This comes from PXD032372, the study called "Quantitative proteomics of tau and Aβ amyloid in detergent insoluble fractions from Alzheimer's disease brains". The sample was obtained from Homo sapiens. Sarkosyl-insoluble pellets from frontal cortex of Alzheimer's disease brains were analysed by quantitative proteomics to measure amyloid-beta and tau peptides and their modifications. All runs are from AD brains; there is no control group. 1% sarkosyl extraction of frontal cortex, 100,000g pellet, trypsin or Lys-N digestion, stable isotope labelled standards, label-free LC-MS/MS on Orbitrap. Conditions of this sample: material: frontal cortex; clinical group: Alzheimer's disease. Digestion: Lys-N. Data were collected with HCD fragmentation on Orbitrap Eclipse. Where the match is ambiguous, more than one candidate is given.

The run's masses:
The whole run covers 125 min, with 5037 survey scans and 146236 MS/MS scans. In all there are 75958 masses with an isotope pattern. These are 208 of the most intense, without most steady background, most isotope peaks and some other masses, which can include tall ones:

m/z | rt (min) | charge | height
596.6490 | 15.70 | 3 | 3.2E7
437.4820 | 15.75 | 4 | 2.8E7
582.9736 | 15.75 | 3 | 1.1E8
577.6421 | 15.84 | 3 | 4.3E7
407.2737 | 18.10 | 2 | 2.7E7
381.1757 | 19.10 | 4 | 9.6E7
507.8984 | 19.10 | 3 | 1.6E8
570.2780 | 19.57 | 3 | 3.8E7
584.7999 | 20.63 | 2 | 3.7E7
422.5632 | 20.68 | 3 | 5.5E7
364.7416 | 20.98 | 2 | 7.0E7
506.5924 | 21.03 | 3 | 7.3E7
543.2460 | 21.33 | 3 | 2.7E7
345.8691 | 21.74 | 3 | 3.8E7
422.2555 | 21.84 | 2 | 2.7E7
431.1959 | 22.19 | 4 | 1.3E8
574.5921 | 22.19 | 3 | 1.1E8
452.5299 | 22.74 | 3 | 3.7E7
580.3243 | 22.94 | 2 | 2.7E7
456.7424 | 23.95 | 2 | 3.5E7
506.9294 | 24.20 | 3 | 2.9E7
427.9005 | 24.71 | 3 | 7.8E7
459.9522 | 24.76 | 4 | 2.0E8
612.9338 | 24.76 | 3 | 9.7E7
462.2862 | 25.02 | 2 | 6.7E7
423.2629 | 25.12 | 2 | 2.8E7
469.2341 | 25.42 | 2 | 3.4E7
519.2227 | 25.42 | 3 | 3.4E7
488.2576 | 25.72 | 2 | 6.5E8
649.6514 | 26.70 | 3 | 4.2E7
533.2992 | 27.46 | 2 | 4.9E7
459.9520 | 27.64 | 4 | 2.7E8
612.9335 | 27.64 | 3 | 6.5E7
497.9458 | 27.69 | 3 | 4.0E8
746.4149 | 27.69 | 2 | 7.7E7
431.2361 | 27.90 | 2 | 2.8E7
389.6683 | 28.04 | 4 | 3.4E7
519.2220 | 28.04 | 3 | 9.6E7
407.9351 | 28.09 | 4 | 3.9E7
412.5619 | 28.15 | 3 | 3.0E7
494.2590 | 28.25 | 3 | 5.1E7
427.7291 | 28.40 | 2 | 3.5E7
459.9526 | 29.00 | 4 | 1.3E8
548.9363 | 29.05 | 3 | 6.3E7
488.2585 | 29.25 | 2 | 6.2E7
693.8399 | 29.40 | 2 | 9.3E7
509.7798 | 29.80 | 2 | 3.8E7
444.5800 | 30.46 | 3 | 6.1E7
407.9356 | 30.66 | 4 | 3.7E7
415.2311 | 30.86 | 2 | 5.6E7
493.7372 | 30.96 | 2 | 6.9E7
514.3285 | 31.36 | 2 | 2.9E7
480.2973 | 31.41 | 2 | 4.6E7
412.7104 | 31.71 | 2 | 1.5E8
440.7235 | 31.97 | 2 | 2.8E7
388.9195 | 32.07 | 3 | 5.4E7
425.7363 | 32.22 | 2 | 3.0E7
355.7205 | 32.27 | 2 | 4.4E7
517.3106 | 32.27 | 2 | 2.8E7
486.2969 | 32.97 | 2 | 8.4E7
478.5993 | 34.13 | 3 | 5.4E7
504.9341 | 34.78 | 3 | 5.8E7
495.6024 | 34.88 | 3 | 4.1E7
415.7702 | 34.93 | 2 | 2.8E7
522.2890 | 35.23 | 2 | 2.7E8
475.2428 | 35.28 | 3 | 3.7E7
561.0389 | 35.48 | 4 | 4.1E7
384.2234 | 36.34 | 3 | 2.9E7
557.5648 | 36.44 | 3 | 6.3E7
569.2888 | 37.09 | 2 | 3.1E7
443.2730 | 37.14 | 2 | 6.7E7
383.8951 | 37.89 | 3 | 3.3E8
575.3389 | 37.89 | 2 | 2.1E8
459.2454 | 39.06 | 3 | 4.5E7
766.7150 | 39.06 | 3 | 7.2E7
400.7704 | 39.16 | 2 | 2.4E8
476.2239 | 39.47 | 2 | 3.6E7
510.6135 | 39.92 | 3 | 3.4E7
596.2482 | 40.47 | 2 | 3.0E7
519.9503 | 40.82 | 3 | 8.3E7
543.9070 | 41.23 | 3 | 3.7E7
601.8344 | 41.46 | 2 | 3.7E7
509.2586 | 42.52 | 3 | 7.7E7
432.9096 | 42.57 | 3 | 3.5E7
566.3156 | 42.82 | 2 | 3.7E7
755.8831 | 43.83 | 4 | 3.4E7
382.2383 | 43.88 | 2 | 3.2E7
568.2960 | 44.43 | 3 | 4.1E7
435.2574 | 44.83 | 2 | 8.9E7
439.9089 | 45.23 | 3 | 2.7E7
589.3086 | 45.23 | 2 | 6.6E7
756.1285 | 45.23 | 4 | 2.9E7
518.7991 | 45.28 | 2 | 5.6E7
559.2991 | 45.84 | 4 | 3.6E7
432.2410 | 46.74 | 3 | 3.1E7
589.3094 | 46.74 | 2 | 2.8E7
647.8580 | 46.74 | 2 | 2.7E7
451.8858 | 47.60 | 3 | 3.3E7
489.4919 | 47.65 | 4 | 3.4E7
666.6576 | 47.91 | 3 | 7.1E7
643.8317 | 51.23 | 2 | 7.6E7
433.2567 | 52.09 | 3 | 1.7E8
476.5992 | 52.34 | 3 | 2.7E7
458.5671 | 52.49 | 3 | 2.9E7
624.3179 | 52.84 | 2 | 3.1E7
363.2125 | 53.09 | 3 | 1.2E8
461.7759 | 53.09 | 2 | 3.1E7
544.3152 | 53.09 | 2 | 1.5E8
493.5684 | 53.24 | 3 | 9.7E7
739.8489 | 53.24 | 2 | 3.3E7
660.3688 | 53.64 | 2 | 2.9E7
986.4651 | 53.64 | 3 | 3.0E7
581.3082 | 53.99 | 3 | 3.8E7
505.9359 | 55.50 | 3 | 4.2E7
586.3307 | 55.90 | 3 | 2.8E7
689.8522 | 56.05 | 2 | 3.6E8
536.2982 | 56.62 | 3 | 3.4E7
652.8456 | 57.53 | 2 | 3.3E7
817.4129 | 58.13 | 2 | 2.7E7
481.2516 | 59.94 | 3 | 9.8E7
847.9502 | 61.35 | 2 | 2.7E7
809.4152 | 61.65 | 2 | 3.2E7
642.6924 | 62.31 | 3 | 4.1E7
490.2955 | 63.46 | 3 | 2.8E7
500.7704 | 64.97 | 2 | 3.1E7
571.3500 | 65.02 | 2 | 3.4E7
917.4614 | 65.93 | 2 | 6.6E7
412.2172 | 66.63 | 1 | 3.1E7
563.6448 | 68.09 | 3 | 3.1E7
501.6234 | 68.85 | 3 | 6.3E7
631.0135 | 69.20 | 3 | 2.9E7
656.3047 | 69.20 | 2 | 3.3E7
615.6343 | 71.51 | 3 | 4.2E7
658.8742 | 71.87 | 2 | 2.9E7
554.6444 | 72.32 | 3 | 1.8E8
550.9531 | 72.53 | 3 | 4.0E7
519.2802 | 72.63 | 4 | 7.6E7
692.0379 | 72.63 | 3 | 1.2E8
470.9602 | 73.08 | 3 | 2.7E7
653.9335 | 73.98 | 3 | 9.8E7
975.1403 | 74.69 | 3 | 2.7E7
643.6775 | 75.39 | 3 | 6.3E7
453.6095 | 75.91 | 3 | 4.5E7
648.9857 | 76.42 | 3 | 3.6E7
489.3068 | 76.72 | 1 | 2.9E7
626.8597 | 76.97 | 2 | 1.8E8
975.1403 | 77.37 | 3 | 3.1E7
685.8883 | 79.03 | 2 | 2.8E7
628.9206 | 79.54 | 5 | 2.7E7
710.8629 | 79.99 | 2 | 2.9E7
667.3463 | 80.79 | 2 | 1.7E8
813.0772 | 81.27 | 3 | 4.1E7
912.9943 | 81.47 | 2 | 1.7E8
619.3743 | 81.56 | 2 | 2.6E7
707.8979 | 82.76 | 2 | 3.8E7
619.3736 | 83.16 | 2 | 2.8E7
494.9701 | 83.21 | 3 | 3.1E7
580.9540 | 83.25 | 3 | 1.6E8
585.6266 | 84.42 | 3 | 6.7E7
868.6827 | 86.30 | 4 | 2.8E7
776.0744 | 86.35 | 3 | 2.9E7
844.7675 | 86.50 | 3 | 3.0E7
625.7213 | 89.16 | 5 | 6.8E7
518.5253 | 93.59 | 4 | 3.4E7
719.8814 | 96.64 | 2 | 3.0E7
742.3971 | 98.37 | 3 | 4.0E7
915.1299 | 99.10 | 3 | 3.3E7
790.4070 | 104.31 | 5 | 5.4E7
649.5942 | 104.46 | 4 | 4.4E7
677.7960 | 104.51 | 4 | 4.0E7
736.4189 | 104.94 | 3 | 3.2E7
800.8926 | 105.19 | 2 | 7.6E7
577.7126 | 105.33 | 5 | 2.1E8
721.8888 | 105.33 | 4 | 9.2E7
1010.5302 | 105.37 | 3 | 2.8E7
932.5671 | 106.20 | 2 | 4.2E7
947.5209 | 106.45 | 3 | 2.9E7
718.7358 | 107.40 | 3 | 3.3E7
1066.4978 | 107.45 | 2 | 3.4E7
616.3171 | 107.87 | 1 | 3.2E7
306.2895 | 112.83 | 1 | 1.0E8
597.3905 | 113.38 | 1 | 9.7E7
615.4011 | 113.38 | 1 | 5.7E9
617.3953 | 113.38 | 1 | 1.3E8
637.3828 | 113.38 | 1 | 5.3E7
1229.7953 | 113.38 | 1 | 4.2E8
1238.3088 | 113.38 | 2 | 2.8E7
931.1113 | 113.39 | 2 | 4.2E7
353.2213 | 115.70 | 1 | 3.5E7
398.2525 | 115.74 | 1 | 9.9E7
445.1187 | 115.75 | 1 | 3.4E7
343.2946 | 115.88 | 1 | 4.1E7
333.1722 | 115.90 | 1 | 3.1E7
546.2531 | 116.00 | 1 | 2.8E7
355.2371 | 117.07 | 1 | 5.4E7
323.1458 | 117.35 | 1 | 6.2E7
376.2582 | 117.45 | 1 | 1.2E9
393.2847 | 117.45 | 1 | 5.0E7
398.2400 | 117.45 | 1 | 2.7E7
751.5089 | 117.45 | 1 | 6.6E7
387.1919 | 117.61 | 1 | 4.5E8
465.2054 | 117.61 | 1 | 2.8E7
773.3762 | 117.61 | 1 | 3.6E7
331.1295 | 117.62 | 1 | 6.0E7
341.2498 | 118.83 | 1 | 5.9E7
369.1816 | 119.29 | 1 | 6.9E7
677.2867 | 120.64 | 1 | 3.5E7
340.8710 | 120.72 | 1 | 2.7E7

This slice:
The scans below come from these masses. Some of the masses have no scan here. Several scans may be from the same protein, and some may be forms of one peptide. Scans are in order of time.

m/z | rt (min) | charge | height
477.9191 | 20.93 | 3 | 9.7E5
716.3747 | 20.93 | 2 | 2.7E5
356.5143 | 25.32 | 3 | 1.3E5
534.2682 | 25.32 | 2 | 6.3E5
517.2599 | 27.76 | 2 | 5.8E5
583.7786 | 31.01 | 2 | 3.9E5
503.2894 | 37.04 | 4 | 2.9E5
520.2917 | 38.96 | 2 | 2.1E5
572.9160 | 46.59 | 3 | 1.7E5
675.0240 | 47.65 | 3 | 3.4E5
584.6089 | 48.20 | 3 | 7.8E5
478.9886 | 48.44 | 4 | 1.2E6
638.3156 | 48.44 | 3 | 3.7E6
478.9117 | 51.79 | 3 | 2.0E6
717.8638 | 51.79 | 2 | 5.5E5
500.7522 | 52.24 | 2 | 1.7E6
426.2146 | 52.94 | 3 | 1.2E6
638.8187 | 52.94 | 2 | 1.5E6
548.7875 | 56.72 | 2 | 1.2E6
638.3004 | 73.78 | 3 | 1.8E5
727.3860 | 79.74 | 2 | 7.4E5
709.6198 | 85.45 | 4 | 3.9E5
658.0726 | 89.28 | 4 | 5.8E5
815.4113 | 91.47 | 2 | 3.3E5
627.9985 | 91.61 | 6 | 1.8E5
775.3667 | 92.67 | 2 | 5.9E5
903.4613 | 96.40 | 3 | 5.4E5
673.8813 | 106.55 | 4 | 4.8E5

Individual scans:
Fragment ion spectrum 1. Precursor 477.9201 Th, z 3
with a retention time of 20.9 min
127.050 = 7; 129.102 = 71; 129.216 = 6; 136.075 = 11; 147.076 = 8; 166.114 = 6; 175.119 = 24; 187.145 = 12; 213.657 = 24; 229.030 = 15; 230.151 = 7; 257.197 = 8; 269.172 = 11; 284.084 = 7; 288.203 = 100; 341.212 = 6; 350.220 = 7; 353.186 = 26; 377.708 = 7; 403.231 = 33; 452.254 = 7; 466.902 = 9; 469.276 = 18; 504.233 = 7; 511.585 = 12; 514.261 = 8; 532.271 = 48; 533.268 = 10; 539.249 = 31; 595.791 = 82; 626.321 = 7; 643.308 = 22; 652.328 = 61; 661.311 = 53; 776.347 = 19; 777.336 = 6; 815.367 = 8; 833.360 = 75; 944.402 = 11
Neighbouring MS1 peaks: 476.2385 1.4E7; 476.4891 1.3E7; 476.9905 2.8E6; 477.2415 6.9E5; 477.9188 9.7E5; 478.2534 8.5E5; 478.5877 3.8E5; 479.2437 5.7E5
Candidates:
1. KKTIQGDEEDLR | almost certain
Protein: Alpha-soluble NSF attachment protein (NAPA, P54920)
Fragment ions: y2 (288.203) | y7 (833.360) | b2++ (129.102) | y11++ (652.328) | y5 (661.311) | y4 (532.271) | y3 (403.231) | y1 (175.119) | y5-H2O (643.308) | y6 (776.347) | y8-NH3 (944.402) | y4-H2O (514.261) | b2 (257.197) | b7-NH3++ (377.708) | int KT (230.151)

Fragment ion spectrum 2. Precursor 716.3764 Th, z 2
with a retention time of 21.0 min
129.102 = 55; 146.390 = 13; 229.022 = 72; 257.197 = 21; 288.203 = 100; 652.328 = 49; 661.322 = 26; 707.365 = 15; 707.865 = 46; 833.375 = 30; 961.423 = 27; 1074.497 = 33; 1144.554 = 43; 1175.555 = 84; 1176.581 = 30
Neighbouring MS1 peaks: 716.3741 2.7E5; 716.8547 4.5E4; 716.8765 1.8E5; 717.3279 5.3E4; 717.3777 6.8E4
Same neutral mass as scan 1, at another charge and at about the same time. The peaks in common include scan 1's b2, y2, y5 and y11++.
Candidates:
1. KKTIQGDEEDLR | almost certain
Protein: Alpha-soluble NSF attachment protein (NAPA, P54920)
Fragment ions: y2 (288.203) | y10 (1175.555) | y11++ (652.328) | p-NH3++ (707.865) | b10 (1144.554) | y9 (1074.497) | y8 (961.423) | y5 (661.322) | b2 (257.197) | p-H2O++ (707.365)

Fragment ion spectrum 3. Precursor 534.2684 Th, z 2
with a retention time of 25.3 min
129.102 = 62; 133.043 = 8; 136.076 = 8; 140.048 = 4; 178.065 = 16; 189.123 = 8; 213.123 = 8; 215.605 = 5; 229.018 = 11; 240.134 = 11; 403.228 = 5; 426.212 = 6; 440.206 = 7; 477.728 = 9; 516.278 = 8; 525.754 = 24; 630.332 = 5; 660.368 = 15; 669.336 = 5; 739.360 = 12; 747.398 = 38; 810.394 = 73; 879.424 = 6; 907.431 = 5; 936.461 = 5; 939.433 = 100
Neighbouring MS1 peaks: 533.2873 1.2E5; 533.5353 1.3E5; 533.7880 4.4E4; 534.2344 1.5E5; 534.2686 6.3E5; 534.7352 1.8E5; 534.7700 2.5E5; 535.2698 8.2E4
Candidates:
1. KEAC(cam)RAYGL | almost certain
Protein: X-ray repair cross-complementing protein 6 (XRCC6, P12956)
Fragment ions: y8 (939.433) | y7 (810.394) | p-NH3++ (525.754) | y6 (739.360) | b2-H2O (240.134) | y2 (189.123) | imm(Y) (136.076) | imm(C(cam)) (133.043) | b7++ (440.206) | b7 (879.424)

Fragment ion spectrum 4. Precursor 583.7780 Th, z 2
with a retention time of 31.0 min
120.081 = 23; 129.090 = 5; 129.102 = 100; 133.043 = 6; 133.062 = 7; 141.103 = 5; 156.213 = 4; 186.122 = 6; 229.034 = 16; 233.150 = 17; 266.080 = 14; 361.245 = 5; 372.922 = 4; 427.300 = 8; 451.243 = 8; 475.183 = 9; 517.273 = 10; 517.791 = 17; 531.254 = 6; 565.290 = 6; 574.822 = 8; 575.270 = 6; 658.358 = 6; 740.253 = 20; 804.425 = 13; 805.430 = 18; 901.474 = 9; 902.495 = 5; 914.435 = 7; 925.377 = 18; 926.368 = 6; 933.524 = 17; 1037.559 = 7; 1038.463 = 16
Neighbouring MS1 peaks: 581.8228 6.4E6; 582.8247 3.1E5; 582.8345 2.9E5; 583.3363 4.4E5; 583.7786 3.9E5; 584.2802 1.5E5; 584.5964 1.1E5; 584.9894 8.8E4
Candidates:
1. KLGKPDFDC(cam)S | almost certain
Protein: FAD-linked sulfhydryl oxidase ALR (GFER, P55789)
Fragment ions: imm(F) (120.081) | y6 (740.253) | y8 (925.377) | y9 (1038.463) | y2 (266.080) | int PDFD (475.183) | b8 (901.474) | b8++ (451.243) | b4 (427.300) | imm(C(cam)) (133.043) | p-NH3++ (575.270) | b9++ (531.254)

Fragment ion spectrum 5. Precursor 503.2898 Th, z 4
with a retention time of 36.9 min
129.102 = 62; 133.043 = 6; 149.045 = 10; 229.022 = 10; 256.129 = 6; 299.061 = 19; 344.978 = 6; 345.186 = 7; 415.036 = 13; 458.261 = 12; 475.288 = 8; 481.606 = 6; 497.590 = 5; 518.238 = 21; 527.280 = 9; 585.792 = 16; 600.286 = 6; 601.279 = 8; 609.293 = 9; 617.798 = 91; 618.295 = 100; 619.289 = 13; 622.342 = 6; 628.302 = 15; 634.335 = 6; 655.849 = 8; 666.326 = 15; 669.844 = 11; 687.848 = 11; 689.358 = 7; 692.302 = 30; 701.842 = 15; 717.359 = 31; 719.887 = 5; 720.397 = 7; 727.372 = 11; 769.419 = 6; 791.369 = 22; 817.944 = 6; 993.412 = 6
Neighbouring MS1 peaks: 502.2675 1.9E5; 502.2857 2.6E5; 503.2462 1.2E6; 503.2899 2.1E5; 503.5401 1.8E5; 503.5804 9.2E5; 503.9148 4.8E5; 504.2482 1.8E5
Candidates: not identified
A peptide near this m/z would explain some peaks: KLTDC(cam)VVM(ox)RDPAS (3+, m/z 503.25): b4 (458.261) | b5 (618.295) | y6 (692.302) | b6 (717.359) | y7 (791.369)

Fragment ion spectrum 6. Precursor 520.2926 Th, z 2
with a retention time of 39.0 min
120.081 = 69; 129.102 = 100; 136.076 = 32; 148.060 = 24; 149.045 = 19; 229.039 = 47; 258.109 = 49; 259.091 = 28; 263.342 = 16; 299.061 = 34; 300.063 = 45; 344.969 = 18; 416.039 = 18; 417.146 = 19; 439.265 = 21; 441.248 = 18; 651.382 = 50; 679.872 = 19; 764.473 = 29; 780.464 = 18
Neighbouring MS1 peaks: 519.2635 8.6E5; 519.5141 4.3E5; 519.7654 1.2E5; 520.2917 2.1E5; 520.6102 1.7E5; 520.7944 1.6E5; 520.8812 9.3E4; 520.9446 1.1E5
Candidates:
1. KTNPPLIQE | almost certain
Protein: Eukaryotic translation initiation factor 4 gamma 2 (EIF4G2, P78344)
Fragment ions: b6 (651.382) | y2-H2O (258.109) | b7 (764.473) | y2-NH3 (259.091) | y1 (148.060) | b4 (441.248)

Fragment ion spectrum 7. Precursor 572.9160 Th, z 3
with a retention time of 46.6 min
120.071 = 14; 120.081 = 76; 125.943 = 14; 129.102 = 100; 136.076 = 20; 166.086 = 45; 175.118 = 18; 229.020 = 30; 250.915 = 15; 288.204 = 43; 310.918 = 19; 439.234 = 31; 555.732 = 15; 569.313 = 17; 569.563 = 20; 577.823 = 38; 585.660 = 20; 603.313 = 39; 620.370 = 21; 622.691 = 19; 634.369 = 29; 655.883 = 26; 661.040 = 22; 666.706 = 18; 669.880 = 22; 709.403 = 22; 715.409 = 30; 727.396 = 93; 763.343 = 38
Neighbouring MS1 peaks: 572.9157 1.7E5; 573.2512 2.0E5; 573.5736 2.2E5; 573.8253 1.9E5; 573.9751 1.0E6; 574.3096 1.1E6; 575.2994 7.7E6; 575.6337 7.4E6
Candidates:
1. KFYPC(cam)EEC(cam)AEDLR | highly likely
Protein: FAD-linked sulfhydryl oxidase ALR (GFER, P55789)
Fragment ions: imm(F) (120.081) | y2 (288.204) | y5 (603.313) | y6 (763.343) | b3 (439.234) | imm(Y) (136.076) | y1 (175.118)

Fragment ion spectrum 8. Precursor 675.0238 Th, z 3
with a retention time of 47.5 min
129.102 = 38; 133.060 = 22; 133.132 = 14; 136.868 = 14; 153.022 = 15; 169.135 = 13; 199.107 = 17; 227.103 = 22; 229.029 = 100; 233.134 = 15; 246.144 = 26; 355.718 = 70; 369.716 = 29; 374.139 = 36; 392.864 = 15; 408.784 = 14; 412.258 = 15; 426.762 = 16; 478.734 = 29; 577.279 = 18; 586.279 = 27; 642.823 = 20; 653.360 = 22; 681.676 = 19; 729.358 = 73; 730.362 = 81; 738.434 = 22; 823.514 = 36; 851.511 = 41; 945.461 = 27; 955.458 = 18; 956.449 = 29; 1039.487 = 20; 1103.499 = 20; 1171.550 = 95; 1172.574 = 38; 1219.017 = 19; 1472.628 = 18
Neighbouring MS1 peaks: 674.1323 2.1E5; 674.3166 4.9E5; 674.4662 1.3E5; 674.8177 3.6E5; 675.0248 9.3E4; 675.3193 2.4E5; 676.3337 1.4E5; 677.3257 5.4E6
Candidates:
1. KRENPLLPEEEEQRAIA at M+1 | about even
Protein: Eukaryotic translation initiation factor 4 gamma 2 (EIF4G2, P78344), if the peptide is right
Fragment ions: y10 (1171.550) | b7 (851.511) | a7 (823.514) | b6++ (369.716) | y8 (945.461) | y10++ (586.279) | b6 (738.434) | y11++ (642.823) | y10-H2O++ (577.279)

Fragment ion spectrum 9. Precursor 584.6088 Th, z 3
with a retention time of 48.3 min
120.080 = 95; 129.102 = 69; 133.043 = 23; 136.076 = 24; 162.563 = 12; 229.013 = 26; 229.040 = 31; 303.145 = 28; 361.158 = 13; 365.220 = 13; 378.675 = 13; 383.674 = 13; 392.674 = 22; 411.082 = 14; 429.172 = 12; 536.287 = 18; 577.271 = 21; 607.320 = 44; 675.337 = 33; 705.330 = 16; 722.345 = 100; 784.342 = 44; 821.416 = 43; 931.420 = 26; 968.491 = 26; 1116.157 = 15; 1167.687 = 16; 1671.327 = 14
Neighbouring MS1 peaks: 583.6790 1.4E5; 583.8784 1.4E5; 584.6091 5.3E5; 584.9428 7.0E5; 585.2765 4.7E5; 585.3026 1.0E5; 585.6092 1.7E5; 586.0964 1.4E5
Candidates:
1. KHDAATC(cam)FVDAGNAFK | highly likely
Protein: Alpha-soluble NSF attachment protein (NAPA, P54920)
Fragment ions: y7 (722.345) | imm(F) (120.080) | y1-H2O (129.102) | y6 (607.320) | b7 (784.342) | y8 (821.416) | y9 (968.491) | b8 (931.420) | imm(C(cam)) (133.043) | b7++ (392.674) | y5 (536.287) | y7-NH3 (705.330) | y3 (365.220) | b7-H2O++ (383.674)

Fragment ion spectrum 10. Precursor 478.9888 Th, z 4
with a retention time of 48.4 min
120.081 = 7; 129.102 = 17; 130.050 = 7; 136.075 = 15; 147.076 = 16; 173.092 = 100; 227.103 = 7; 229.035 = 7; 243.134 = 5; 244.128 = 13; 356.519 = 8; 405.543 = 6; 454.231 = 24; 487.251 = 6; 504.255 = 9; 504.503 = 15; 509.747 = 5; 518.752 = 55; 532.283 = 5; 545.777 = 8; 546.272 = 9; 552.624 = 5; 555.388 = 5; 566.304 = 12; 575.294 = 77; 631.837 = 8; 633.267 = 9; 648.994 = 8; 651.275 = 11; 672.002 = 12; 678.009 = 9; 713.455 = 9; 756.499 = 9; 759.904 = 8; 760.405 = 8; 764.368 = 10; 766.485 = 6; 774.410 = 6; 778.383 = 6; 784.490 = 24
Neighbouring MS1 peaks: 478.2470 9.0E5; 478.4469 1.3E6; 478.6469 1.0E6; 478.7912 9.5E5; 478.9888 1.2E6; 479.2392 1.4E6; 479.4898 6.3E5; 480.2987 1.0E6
Candidates:
1. KC(cam)STSSLLEAC(cam)TFRRP | highly likely
Protein: Serotransferrin (TF, P02787)
Fragment ions: y9++ (575.294) | y8++ (518.752) | y7++ (454.231) | b6 (651.275) | b6-H2O (633.267) | y10++ (631.837) | imm(F) (120.081) | y8-H2O++ (509.747)
Probable co-eluting peptide: KITLVSAAPG (2+, m/z 478.79): y2 (173.092) | y3 (244.128) | b5 (555.388) | b7 (713.455) | b8 (784.490)

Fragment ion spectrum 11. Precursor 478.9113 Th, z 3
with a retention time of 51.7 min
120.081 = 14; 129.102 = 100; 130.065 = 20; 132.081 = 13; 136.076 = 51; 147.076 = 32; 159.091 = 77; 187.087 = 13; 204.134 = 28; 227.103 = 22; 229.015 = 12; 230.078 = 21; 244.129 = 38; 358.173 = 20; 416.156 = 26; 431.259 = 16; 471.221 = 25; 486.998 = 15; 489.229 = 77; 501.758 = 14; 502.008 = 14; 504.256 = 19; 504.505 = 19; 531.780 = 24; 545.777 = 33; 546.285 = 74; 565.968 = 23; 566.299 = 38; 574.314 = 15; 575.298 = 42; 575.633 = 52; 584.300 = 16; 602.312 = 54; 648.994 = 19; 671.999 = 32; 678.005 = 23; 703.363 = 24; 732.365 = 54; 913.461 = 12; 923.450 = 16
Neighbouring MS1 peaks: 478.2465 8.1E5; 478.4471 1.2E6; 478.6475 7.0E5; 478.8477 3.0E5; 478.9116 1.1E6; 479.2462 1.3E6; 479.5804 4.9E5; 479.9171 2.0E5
Candidates:
1. KSASDLTWDNLKG | almost certain
Protein: Serotransferrin (TF, P02787)
Fragment ions: imm(W) (159.091) | b5 (489.229) | y5 (546.285) | y6 (732.365) | b6 (602.312) | y2 (204.134) | int WDN (416.156) | b5-H2O (471.221) | b7 (703.363) | y6-NH3++ (358.173) | y4 (431.259) | b6-H2O (584.300) | a6 (574.314)

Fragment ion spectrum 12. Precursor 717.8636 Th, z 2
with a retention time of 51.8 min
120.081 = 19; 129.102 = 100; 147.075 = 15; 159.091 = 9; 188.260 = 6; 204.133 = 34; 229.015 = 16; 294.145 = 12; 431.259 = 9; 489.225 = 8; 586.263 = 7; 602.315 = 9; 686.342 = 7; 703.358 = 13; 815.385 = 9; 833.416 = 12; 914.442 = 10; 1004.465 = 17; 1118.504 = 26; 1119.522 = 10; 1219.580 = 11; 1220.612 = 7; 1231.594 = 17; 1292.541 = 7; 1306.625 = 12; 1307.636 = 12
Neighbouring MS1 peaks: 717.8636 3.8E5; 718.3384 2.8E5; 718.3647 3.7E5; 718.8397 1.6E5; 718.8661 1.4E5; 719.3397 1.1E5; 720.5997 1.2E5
The same neutral mass as scan 11, in a different charge state and at about the same time. Recurring here: that scan's b5, b6, b7, y2 and y4.
Candidates:
1. KSASDLTWDNLKG | almost certain
Protein: Serotransferrin (TF, P02787)
Fragment ions: y2 (204.133) | b10 (1118.504) | b11 (1231.594) | b9 (1004.465) | b7 (703.358) | y7 (833.416) | y12 isotope (1307.636) | y12 (1306.625) | y11 (1219.580) | y4 (431.259) | b6 (602.315) | imm(W) (159.091) | b5 (489.225) | b7-NH3 (686.342)

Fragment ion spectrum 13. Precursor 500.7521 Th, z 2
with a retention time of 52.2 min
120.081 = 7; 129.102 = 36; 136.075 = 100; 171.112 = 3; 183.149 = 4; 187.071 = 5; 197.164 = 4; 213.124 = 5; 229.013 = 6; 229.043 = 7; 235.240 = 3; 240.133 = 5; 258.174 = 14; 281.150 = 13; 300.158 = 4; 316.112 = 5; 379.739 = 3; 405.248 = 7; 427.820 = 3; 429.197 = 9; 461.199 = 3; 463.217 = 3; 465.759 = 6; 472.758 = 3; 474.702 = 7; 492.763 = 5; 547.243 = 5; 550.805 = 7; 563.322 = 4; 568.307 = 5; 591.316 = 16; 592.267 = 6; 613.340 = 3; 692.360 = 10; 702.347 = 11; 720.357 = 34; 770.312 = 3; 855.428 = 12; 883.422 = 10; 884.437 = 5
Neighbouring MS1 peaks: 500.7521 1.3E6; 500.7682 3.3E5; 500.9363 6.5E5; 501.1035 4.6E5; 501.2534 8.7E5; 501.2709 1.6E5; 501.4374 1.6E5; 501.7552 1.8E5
Candidates:
1. KYLGEEYV | almost certain
Protein: Serotransferrin (TF, P02787)
Fragment ions: imm(Y) (136.075) | b6 (720.357) | b5 (591.316) | y2 (281.150) | a7 (855.428) | b6-H2O (702.347) | b7 (883.422) | a6 (692.360) | int LGEE (429.197) | b3 (405.248) | int GE (187.071) | int GEE (316.112) | int LGE (300.158) | a5 (563.322) | int YLGE (463.217) | int LG (171.112)

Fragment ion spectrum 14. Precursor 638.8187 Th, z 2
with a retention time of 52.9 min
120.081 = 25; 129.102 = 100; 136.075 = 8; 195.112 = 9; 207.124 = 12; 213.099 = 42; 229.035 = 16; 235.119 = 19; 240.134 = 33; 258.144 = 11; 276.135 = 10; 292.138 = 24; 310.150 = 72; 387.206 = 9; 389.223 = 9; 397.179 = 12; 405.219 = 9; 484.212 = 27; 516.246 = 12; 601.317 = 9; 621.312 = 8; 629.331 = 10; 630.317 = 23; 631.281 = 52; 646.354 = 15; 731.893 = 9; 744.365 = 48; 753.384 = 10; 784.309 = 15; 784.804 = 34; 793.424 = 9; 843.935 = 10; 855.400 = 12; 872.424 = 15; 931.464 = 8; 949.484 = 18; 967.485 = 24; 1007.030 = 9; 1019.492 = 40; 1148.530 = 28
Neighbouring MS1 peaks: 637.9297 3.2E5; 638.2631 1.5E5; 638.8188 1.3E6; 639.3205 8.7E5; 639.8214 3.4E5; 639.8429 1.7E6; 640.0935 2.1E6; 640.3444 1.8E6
Candidates:
1. KEFQLFSSPHG | almost certain
Protein: Serotransferrin (TF, P02787)
Fragment ions: y3 (310.150) | y6 (631.281) | y7 (744.365) | y2 (213.099) | y9 (1019.492) | b2-H2O (240.134) | y10 (1148.530) | y5 (484.212) | imm(F) (120.081) | b8 (967.485) | y3-H2O (292.138) | int PH (235.119) | b8-H2O (949.484) | b5 (646.354) | y8 (872.424) | int PH-CO (207.124) | y8-NH3 (855.400) | b4-NH3 (516.246) | y4 (397.179) | b2 (258.144) | int FQ (276.135) | b5-NH3 (629.331) | b3-H2O (387.206) | b6 (793.424)

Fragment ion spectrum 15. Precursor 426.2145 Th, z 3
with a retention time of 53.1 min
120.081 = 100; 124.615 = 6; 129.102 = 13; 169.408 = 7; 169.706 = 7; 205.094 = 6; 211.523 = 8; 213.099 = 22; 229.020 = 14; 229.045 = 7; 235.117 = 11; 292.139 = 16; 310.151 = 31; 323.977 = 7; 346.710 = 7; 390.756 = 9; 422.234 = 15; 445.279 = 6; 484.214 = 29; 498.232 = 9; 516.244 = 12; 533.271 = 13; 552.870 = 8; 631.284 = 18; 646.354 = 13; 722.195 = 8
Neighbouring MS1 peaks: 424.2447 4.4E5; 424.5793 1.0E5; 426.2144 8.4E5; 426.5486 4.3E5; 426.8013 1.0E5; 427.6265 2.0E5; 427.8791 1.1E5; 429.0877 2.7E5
Same neutral mass as scan 14, at another charge and at about the same time. Recurring here: scan 14's b5, y2, y3, y5 and y6.
Candidates:
1. KEFQLFSSPHG | almost certain
Protein: Serotransferrin (TF, P02787)
Fragment ions: imm(F) (120.081) | y3 (310.151) | y5 (484.214) | y2 (213.099) | y6 (631.284) | y3-H2O (292.139) | b4 (533.271) | b5 (646.354) | b4-NH3 (516.244) | int PH (235.117)

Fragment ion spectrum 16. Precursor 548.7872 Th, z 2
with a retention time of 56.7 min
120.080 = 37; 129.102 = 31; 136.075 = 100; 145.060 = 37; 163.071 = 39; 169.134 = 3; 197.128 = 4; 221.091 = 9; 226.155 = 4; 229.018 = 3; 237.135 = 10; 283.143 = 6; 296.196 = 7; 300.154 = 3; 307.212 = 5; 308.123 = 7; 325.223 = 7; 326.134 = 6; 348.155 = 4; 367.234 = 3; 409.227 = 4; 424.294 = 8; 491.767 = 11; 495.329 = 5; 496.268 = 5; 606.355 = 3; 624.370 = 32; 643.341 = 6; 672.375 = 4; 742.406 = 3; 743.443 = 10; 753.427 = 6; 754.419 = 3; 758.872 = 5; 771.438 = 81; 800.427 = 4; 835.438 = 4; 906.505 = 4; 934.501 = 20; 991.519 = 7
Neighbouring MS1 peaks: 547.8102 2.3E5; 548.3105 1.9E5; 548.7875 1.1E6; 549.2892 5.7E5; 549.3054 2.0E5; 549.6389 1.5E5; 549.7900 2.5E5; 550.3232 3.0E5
Candidates:
1. KPVVAEFYGS | almost certain
Protein: Serotransferrin (TF, P02787)
Fragment ions: imm(Y) (136.075) | b7 (771.438) | y2 (163.071) | imm(F) (120.080) | y2-H2O (145.060) | b6 (624.370) | b8 (934.501) | a7 (743.443) | int YG (221.091) | b4 (424.294) | y3-H2O (308.123) | b3 (325.223) | b9 (991.519) | int PVV (296.196) | int PVVAEF (643.341) | b7-H2O (753.427) | y3 (326.134) | b3-H2O (307.212) | b9++ (496.268) | b5 (495.329) | int PV (197.128) | a8 (906.505) | int AEF (348.155) | b2 (226.155) | int PVVA (367.234) | b7-NH3 (754.419) | int PV-CO (169.134) | b6-H2O (606.355) | int VAE (300.154)

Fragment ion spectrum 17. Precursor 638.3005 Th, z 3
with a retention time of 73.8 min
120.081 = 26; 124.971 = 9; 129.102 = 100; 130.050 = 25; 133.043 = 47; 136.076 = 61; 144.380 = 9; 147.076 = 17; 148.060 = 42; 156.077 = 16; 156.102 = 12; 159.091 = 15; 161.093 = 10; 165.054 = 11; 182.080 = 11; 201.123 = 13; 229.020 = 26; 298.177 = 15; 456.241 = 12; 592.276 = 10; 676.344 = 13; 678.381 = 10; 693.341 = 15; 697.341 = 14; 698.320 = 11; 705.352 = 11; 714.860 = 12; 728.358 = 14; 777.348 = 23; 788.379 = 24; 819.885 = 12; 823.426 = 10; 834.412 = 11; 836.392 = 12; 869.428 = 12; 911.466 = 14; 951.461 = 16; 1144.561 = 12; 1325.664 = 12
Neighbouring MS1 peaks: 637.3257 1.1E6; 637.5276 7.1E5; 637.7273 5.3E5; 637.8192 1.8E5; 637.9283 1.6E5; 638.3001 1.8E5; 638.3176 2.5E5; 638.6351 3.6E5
Candidates:
1. KEGYYGYTGAFRC(cam)LVE | highly likely
Protein: Serotransferrin (TF, P02787)
Fragment ions: imm(Y) (136.076) | imm(C(cam)) (133.043) | y1 (148.060) | imm(F) (120.081) | y1-H2O (130.050) | b13++ (777.348) | y8 (951.461) | b12++ (697.341) | y5 (676.344) | b6 (698.320) | y6 (823.426)

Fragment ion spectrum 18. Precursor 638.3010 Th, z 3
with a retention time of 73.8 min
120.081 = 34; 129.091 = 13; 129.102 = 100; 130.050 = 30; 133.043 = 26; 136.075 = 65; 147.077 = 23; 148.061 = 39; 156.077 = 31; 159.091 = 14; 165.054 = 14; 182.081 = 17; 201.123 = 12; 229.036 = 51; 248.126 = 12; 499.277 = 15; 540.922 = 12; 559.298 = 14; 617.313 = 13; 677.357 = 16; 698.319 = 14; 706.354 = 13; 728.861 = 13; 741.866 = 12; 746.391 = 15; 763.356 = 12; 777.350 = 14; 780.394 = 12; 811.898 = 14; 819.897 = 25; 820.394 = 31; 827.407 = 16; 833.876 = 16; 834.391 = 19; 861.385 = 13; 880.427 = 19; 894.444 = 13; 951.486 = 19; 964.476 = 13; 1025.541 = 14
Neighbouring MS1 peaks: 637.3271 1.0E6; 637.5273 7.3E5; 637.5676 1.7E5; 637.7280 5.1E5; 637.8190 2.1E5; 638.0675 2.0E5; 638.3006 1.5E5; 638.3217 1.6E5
The same precursor as scan 17 and at about the same time. Shared peaks include that scan's b6, b13++ and y1.
Candidates:
1. KEGYYGYTGAFRC(cam)LVE | highly likely
Protein: Serotransferrin (TF, P02787)
Fragment ions: imm(Y) (136.075) | y1 (148.061) | imm(F) (120.081) | y1-H2O (130.050) | imm(C(cam)) (133.043) | y8 (951.486) | b14++ (833.876) | b13++ (777.350) | b6 (698.319) | b7 (861.385) | y7 (894.444)

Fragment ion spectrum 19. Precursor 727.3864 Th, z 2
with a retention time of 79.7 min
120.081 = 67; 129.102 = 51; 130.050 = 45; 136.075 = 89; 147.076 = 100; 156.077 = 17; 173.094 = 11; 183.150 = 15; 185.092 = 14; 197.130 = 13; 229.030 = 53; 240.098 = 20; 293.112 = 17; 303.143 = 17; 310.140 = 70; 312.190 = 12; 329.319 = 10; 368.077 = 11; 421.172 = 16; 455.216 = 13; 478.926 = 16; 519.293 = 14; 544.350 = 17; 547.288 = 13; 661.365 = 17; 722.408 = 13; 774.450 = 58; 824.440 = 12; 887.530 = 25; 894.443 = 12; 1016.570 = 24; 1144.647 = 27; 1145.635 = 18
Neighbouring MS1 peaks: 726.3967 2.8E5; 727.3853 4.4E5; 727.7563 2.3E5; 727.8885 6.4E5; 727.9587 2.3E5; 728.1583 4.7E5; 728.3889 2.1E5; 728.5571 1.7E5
Candidates:
1. KVAGYAALLEQYQ | almost certain
Protein: Alpha-soluble NSF attachment protein (NAPA, P54920)
Fragment ions: y1 (147.076) | imm(Y) (136.075) | y2 (310.140) | b8 (774.450) | y1-NH3 (130.050) | b11 (1144.647) | b9 (887.530) | b10 (1016.570) | b7 (661.365) | y2-NH3 (293.112) | y3-NH3 (421.172) | b5 (519.293)

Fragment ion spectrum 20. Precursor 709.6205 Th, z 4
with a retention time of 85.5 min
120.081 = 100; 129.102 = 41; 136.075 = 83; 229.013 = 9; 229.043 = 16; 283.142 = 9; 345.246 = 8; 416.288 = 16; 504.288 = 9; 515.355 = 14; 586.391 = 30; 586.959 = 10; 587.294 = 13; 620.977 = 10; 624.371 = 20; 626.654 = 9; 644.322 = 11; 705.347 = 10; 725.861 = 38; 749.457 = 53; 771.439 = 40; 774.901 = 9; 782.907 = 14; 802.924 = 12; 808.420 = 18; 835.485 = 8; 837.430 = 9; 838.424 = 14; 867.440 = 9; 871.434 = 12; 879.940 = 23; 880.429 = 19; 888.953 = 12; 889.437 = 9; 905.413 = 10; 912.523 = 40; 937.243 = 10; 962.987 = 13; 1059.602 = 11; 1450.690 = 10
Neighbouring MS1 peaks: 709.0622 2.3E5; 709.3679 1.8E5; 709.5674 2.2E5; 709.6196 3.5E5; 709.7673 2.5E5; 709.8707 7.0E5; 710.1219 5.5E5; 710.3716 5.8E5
Candidates:
1. KPVVAEFYGSKEDPQTFYYAVAVVK | highly likely
Protein: Serotransferrin (TF, P02787)
Fragment ions: imm(F) (120.081) | imm(Y) (136.075) | y7 (749.457) | y1-H2O (129.102) | y8 (912.523) | b7 (771.439) | b13++ (725.861) | y6 (586.391) | b16-H2O++ (879.940) | b6 (624.371) | b16-NH3++ (880.429) | y4 (416.288) | b15++ (838.424) | y5 (515.355) | b16++ (888.953) | y9 (1059.602) | y3 (345.246)

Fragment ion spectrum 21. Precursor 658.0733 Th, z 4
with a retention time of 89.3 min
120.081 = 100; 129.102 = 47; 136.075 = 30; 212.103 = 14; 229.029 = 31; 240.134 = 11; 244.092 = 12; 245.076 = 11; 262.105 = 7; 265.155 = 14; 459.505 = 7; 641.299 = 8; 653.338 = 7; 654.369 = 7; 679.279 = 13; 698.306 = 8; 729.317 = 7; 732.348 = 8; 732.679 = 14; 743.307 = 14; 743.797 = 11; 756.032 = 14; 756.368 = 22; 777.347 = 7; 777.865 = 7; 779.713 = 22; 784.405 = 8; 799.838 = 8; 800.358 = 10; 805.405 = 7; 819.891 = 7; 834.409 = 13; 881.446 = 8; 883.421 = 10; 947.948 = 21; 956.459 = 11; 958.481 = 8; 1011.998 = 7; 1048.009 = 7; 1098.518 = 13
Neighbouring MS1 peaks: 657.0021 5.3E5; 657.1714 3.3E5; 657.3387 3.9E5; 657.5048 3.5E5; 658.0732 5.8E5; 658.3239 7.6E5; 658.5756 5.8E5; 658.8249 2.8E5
Candidates:
1. KEGYYGYTGAFRC(cam)LVEKGDVAFV | highly likely
Protein: Serotransferrin (TF, P02787)
Fragment ions: imm(F) (120.081) | imm(Y) (136.075) | b16++ (947.948) | b19+++ isotope (732.679) | y2 (265.155) | y22+++ (834.409) | b2-H2O (240.134) | b15++ (883.421) | b6 (698.306) | b5 (641.299) | b19+++ (732.348) | b17++ (1011.998) | b13++ (777.347)

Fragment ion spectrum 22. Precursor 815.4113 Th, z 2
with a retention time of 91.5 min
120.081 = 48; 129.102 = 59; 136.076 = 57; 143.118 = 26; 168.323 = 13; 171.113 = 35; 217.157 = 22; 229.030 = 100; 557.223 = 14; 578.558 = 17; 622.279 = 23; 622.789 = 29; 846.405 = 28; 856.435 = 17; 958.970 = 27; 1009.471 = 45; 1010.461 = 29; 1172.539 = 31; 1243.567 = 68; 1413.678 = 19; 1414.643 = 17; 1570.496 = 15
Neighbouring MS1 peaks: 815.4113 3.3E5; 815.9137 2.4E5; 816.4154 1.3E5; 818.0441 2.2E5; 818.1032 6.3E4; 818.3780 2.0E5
Candidates:
1. KEDPQTFYYAVAVV | highly likely
Protein: Serotransferrin (TF, P02787)
Fragment ions: b10 (1243.567) | imm(Y) (136.076) | imm(F) (120.081) | b8 (1009.471) | int AV (171.113) | b9 (1172.539) | b7 (846.405) | int AV-CO (143.118) | b10++ (622.279) | y2 (217.157) | b12 (1413.678)

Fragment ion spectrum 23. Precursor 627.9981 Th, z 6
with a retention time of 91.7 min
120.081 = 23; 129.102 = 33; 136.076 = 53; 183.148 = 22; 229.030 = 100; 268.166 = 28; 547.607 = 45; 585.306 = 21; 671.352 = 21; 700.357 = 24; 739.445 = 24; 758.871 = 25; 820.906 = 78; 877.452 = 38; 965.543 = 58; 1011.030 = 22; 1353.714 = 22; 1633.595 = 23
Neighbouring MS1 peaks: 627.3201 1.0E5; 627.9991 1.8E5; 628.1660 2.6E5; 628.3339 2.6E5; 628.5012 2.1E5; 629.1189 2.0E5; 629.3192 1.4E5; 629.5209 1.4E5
Candidates:
1. KKSC(cam)HTGLGRSAGWNIPIGLLYC(cam)DLPEPRKPLE | about even
Protein: Serotransferrin (TF, P02787), if the peptide is right
Fragment ions: b15++ (820.906) | y8 (965.543) | imm(Y) (136.076) | b15+++ (547.607) | b16++ (877.452) | b2++ (129.102) | int PIG (268.166) | y12++ (758.871) | y6 (739.445) | b19++ (1011.030) | b16+++ (585.306)

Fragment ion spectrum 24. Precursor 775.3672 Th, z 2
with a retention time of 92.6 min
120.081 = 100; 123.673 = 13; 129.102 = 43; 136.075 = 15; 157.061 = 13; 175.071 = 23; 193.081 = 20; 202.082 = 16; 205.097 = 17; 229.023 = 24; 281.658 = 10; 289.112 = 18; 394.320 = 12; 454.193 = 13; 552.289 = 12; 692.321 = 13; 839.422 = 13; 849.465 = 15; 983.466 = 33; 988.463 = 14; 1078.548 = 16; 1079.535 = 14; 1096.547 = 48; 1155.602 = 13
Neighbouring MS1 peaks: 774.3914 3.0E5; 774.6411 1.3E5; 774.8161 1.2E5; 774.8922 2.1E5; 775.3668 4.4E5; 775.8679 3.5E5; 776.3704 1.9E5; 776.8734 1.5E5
Candidates:
1. KNSQSFFSGLFGGSS | about even
Protein: Alpha-soluble NSF attachment protein (NAPA, P54920), if the peptide is right
Fragment ions: imm(F) (120.081) | b10 (1096.547) | b9 (983.466) | y2-H2O (175.071) | y2 (193.081) | y4-H2O (289.112) | int FG (205.097) | int NS (202.082) | b10-H2O (1078.548) | b10-NH3 (1079.535) | y5 (454.193)

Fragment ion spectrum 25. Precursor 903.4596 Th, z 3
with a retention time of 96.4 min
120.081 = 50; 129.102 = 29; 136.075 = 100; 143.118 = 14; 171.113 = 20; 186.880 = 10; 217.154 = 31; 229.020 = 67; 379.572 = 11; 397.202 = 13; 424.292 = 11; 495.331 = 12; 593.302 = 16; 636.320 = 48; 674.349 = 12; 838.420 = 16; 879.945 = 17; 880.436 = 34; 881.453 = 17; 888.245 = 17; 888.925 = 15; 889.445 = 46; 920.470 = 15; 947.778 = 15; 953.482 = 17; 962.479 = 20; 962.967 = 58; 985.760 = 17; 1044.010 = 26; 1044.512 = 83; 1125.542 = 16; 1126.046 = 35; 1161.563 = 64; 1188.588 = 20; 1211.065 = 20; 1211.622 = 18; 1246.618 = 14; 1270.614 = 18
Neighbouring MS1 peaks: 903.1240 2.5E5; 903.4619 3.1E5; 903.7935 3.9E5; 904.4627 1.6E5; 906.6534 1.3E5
Candidates:
1. KPVVAEFYGSKEDPQTFYYAVAVV at M+1 | highly likely
Protein: Serotransferrin (TF, P02787)
Fragment ions: imm(Y) (136.075) | b18++ isotope (1044.512) | imm(F) (120.081) | b19++ isotope (1126.046) | b16-NH3++ (880.436) | y2 (217.154) | b18++ (1044.010) | b17++ (962.479) | b16-H2O++ (879.945) | b15++ (838.420) | b19++ (1125.542) | b5 (495.331) | b4 (424.292)

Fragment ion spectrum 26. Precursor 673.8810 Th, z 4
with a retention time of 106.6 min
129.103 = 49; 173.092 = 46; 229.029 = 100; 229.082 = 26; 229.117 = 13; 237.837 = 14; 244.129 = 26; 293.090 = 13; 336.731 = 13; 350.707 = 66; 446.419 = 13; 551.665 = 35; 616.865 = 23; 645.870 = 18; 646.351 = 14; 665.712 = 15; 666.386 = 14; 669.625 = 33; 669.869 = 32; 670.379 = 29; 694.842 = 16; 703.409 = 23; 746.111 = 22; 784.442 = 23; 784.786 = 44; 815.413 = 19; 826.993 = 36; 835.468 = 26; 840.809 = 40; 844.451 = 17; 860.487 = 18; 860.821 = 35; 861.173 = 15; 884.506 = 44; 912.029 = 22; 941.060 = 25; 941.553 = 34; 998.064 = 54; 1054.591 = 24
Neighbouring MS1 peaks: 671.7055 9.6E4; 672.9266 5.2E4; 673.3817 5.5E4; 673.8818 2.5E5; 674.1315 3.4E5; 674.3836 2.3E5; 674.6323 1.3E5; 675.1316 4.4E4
Candidates:
1. (ac)-ADLDKLNIDSIIQRLLEVRGSKPG | highly likely
Protein: Serine/threonine-protein phosphatase PP1-gamma catalytic subunit (PPP1CC, P36873)
Fragment ions: y7++ (350.707) | y18++ (998.064) | y2 (173.092) | y16++ (884.506) | b22+++ (840.809) | y15++ (826.993) | y15+++ (551.665) | y23+++ isotope (860.821) | p-NH3++++ (669.625) | b2 (229.082) | int DK (244.129) | y22++++ (616.865) | y19+++ (703.409) | y20+++ (746.111) | y23+++ (860.487) | y18+++ (665.712) | int DL (229.117)

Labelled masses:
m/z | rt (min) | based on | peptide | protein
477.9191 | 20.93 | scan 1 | KKTIQGDEEDLR | NAPA
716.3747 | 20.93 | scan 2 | KKTIQGDEEDLR | NAPA
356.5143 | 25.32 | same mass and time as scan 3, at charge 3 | KEAC(cam)RAYGL | XRCC6
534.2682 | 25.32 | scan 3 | KEAC(cam)RAYGL | XRCC6
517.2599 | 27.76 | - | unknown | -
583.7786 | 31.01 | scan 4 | KLGKPDFDC(cam)S | GFER
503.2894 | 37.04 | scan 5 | unknown | -
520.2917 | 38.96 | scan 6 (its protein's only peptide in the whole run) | KTNPPLIQE | EIF4G2 (rests on one peptide)
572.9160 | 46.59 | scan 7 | KFYPC(cam)EEC(cam)AEDLR | GFER
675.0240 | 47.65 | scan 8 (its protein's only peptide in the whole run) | KRENPLLPEEEEQRAIA at M+1 (uncertain) | EIF4G2, if the peptide is right (rests on one peptide)
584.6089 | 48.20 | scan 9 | KHDAATC(cam)FVDAGNAFK | NAPA
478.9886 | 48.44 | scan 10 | KC(cam)STSSLLEAC(cam)TFRRP | TF
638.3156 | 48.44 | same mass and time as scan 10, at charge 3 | KC(cam)STSSLLEAC(cam)TFRRP | TF
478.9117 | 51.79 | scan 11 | KSASDLTWDNLKG | TF
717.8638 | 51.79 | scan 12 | KSASDLTWDNLKG | TF
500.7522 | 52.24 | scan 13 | KYLGEEYV | TF
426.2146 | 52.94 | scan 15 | KEFQLFSSPHG | TF
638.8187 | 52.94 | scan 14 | KEFQLFSSPHG | TF
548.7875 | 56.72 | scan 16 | KPVVAEFYGS | TF
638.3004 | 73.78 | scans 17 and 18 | KEGYYGYTGAFRC(cam)LVE | TF
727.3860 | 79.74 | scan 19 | KVAGYAALLEQYQ | NAPA
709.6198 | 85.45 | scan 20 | KPVVAEFYGSKEDPQTFYYAVAVVK | TF
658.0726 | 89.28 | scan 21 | KEGYYGYTGAFRC(cam)LVEKGDVAFV | TF
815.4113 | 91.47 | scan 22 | KEDPQTFYYAVAVV | TF
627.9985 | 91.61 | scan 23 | KKSC(cam)HTGLGRSAGWNIPIGLLYC(cam)DLPEPRKPLE (uncertain) | TF, if the peptide is right
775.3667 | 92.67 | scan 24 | KNSQSFFSGLFGGSS (uncertain) | NAPA, if the peptide is right
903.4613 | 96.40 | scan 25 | KPVVAEFYGSKEDPQTFYYAVAVV at M+1 | TF
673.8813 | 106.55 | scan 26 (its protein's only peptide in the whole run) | (ac)-ADLDKLNIDSIIQRLLEVRGSKPG | PPP1CC (rests on one peptide)

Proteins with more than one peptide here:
- Scans 1, 2, 9 and 19: 3 peptides of Alpha-soluble NSF attachment protein (NAPA, P54920). These scans cover residues 78-93, 167-179 and 284-295 of its 295 residues. Scan 24 may belong here too.
- Scans 4 and 7: 2 peptides of FAD-linked sulfhydryl oxidase ALR (GFER, P55789). These scans cover residues 138-150 and 180-189 of its 205 residues.
- Scans 10, 11, 12, 13, 14, 15, 16, 17, 18, 20, 21, 22 and 25: 10 peptides of Serotransferrin (TF, P02787). These scans cover residues 97-121, 299-309, 453-465, 530-552, 668-675 and 683-698 of its 698 residues. Scan 23 may belong here too.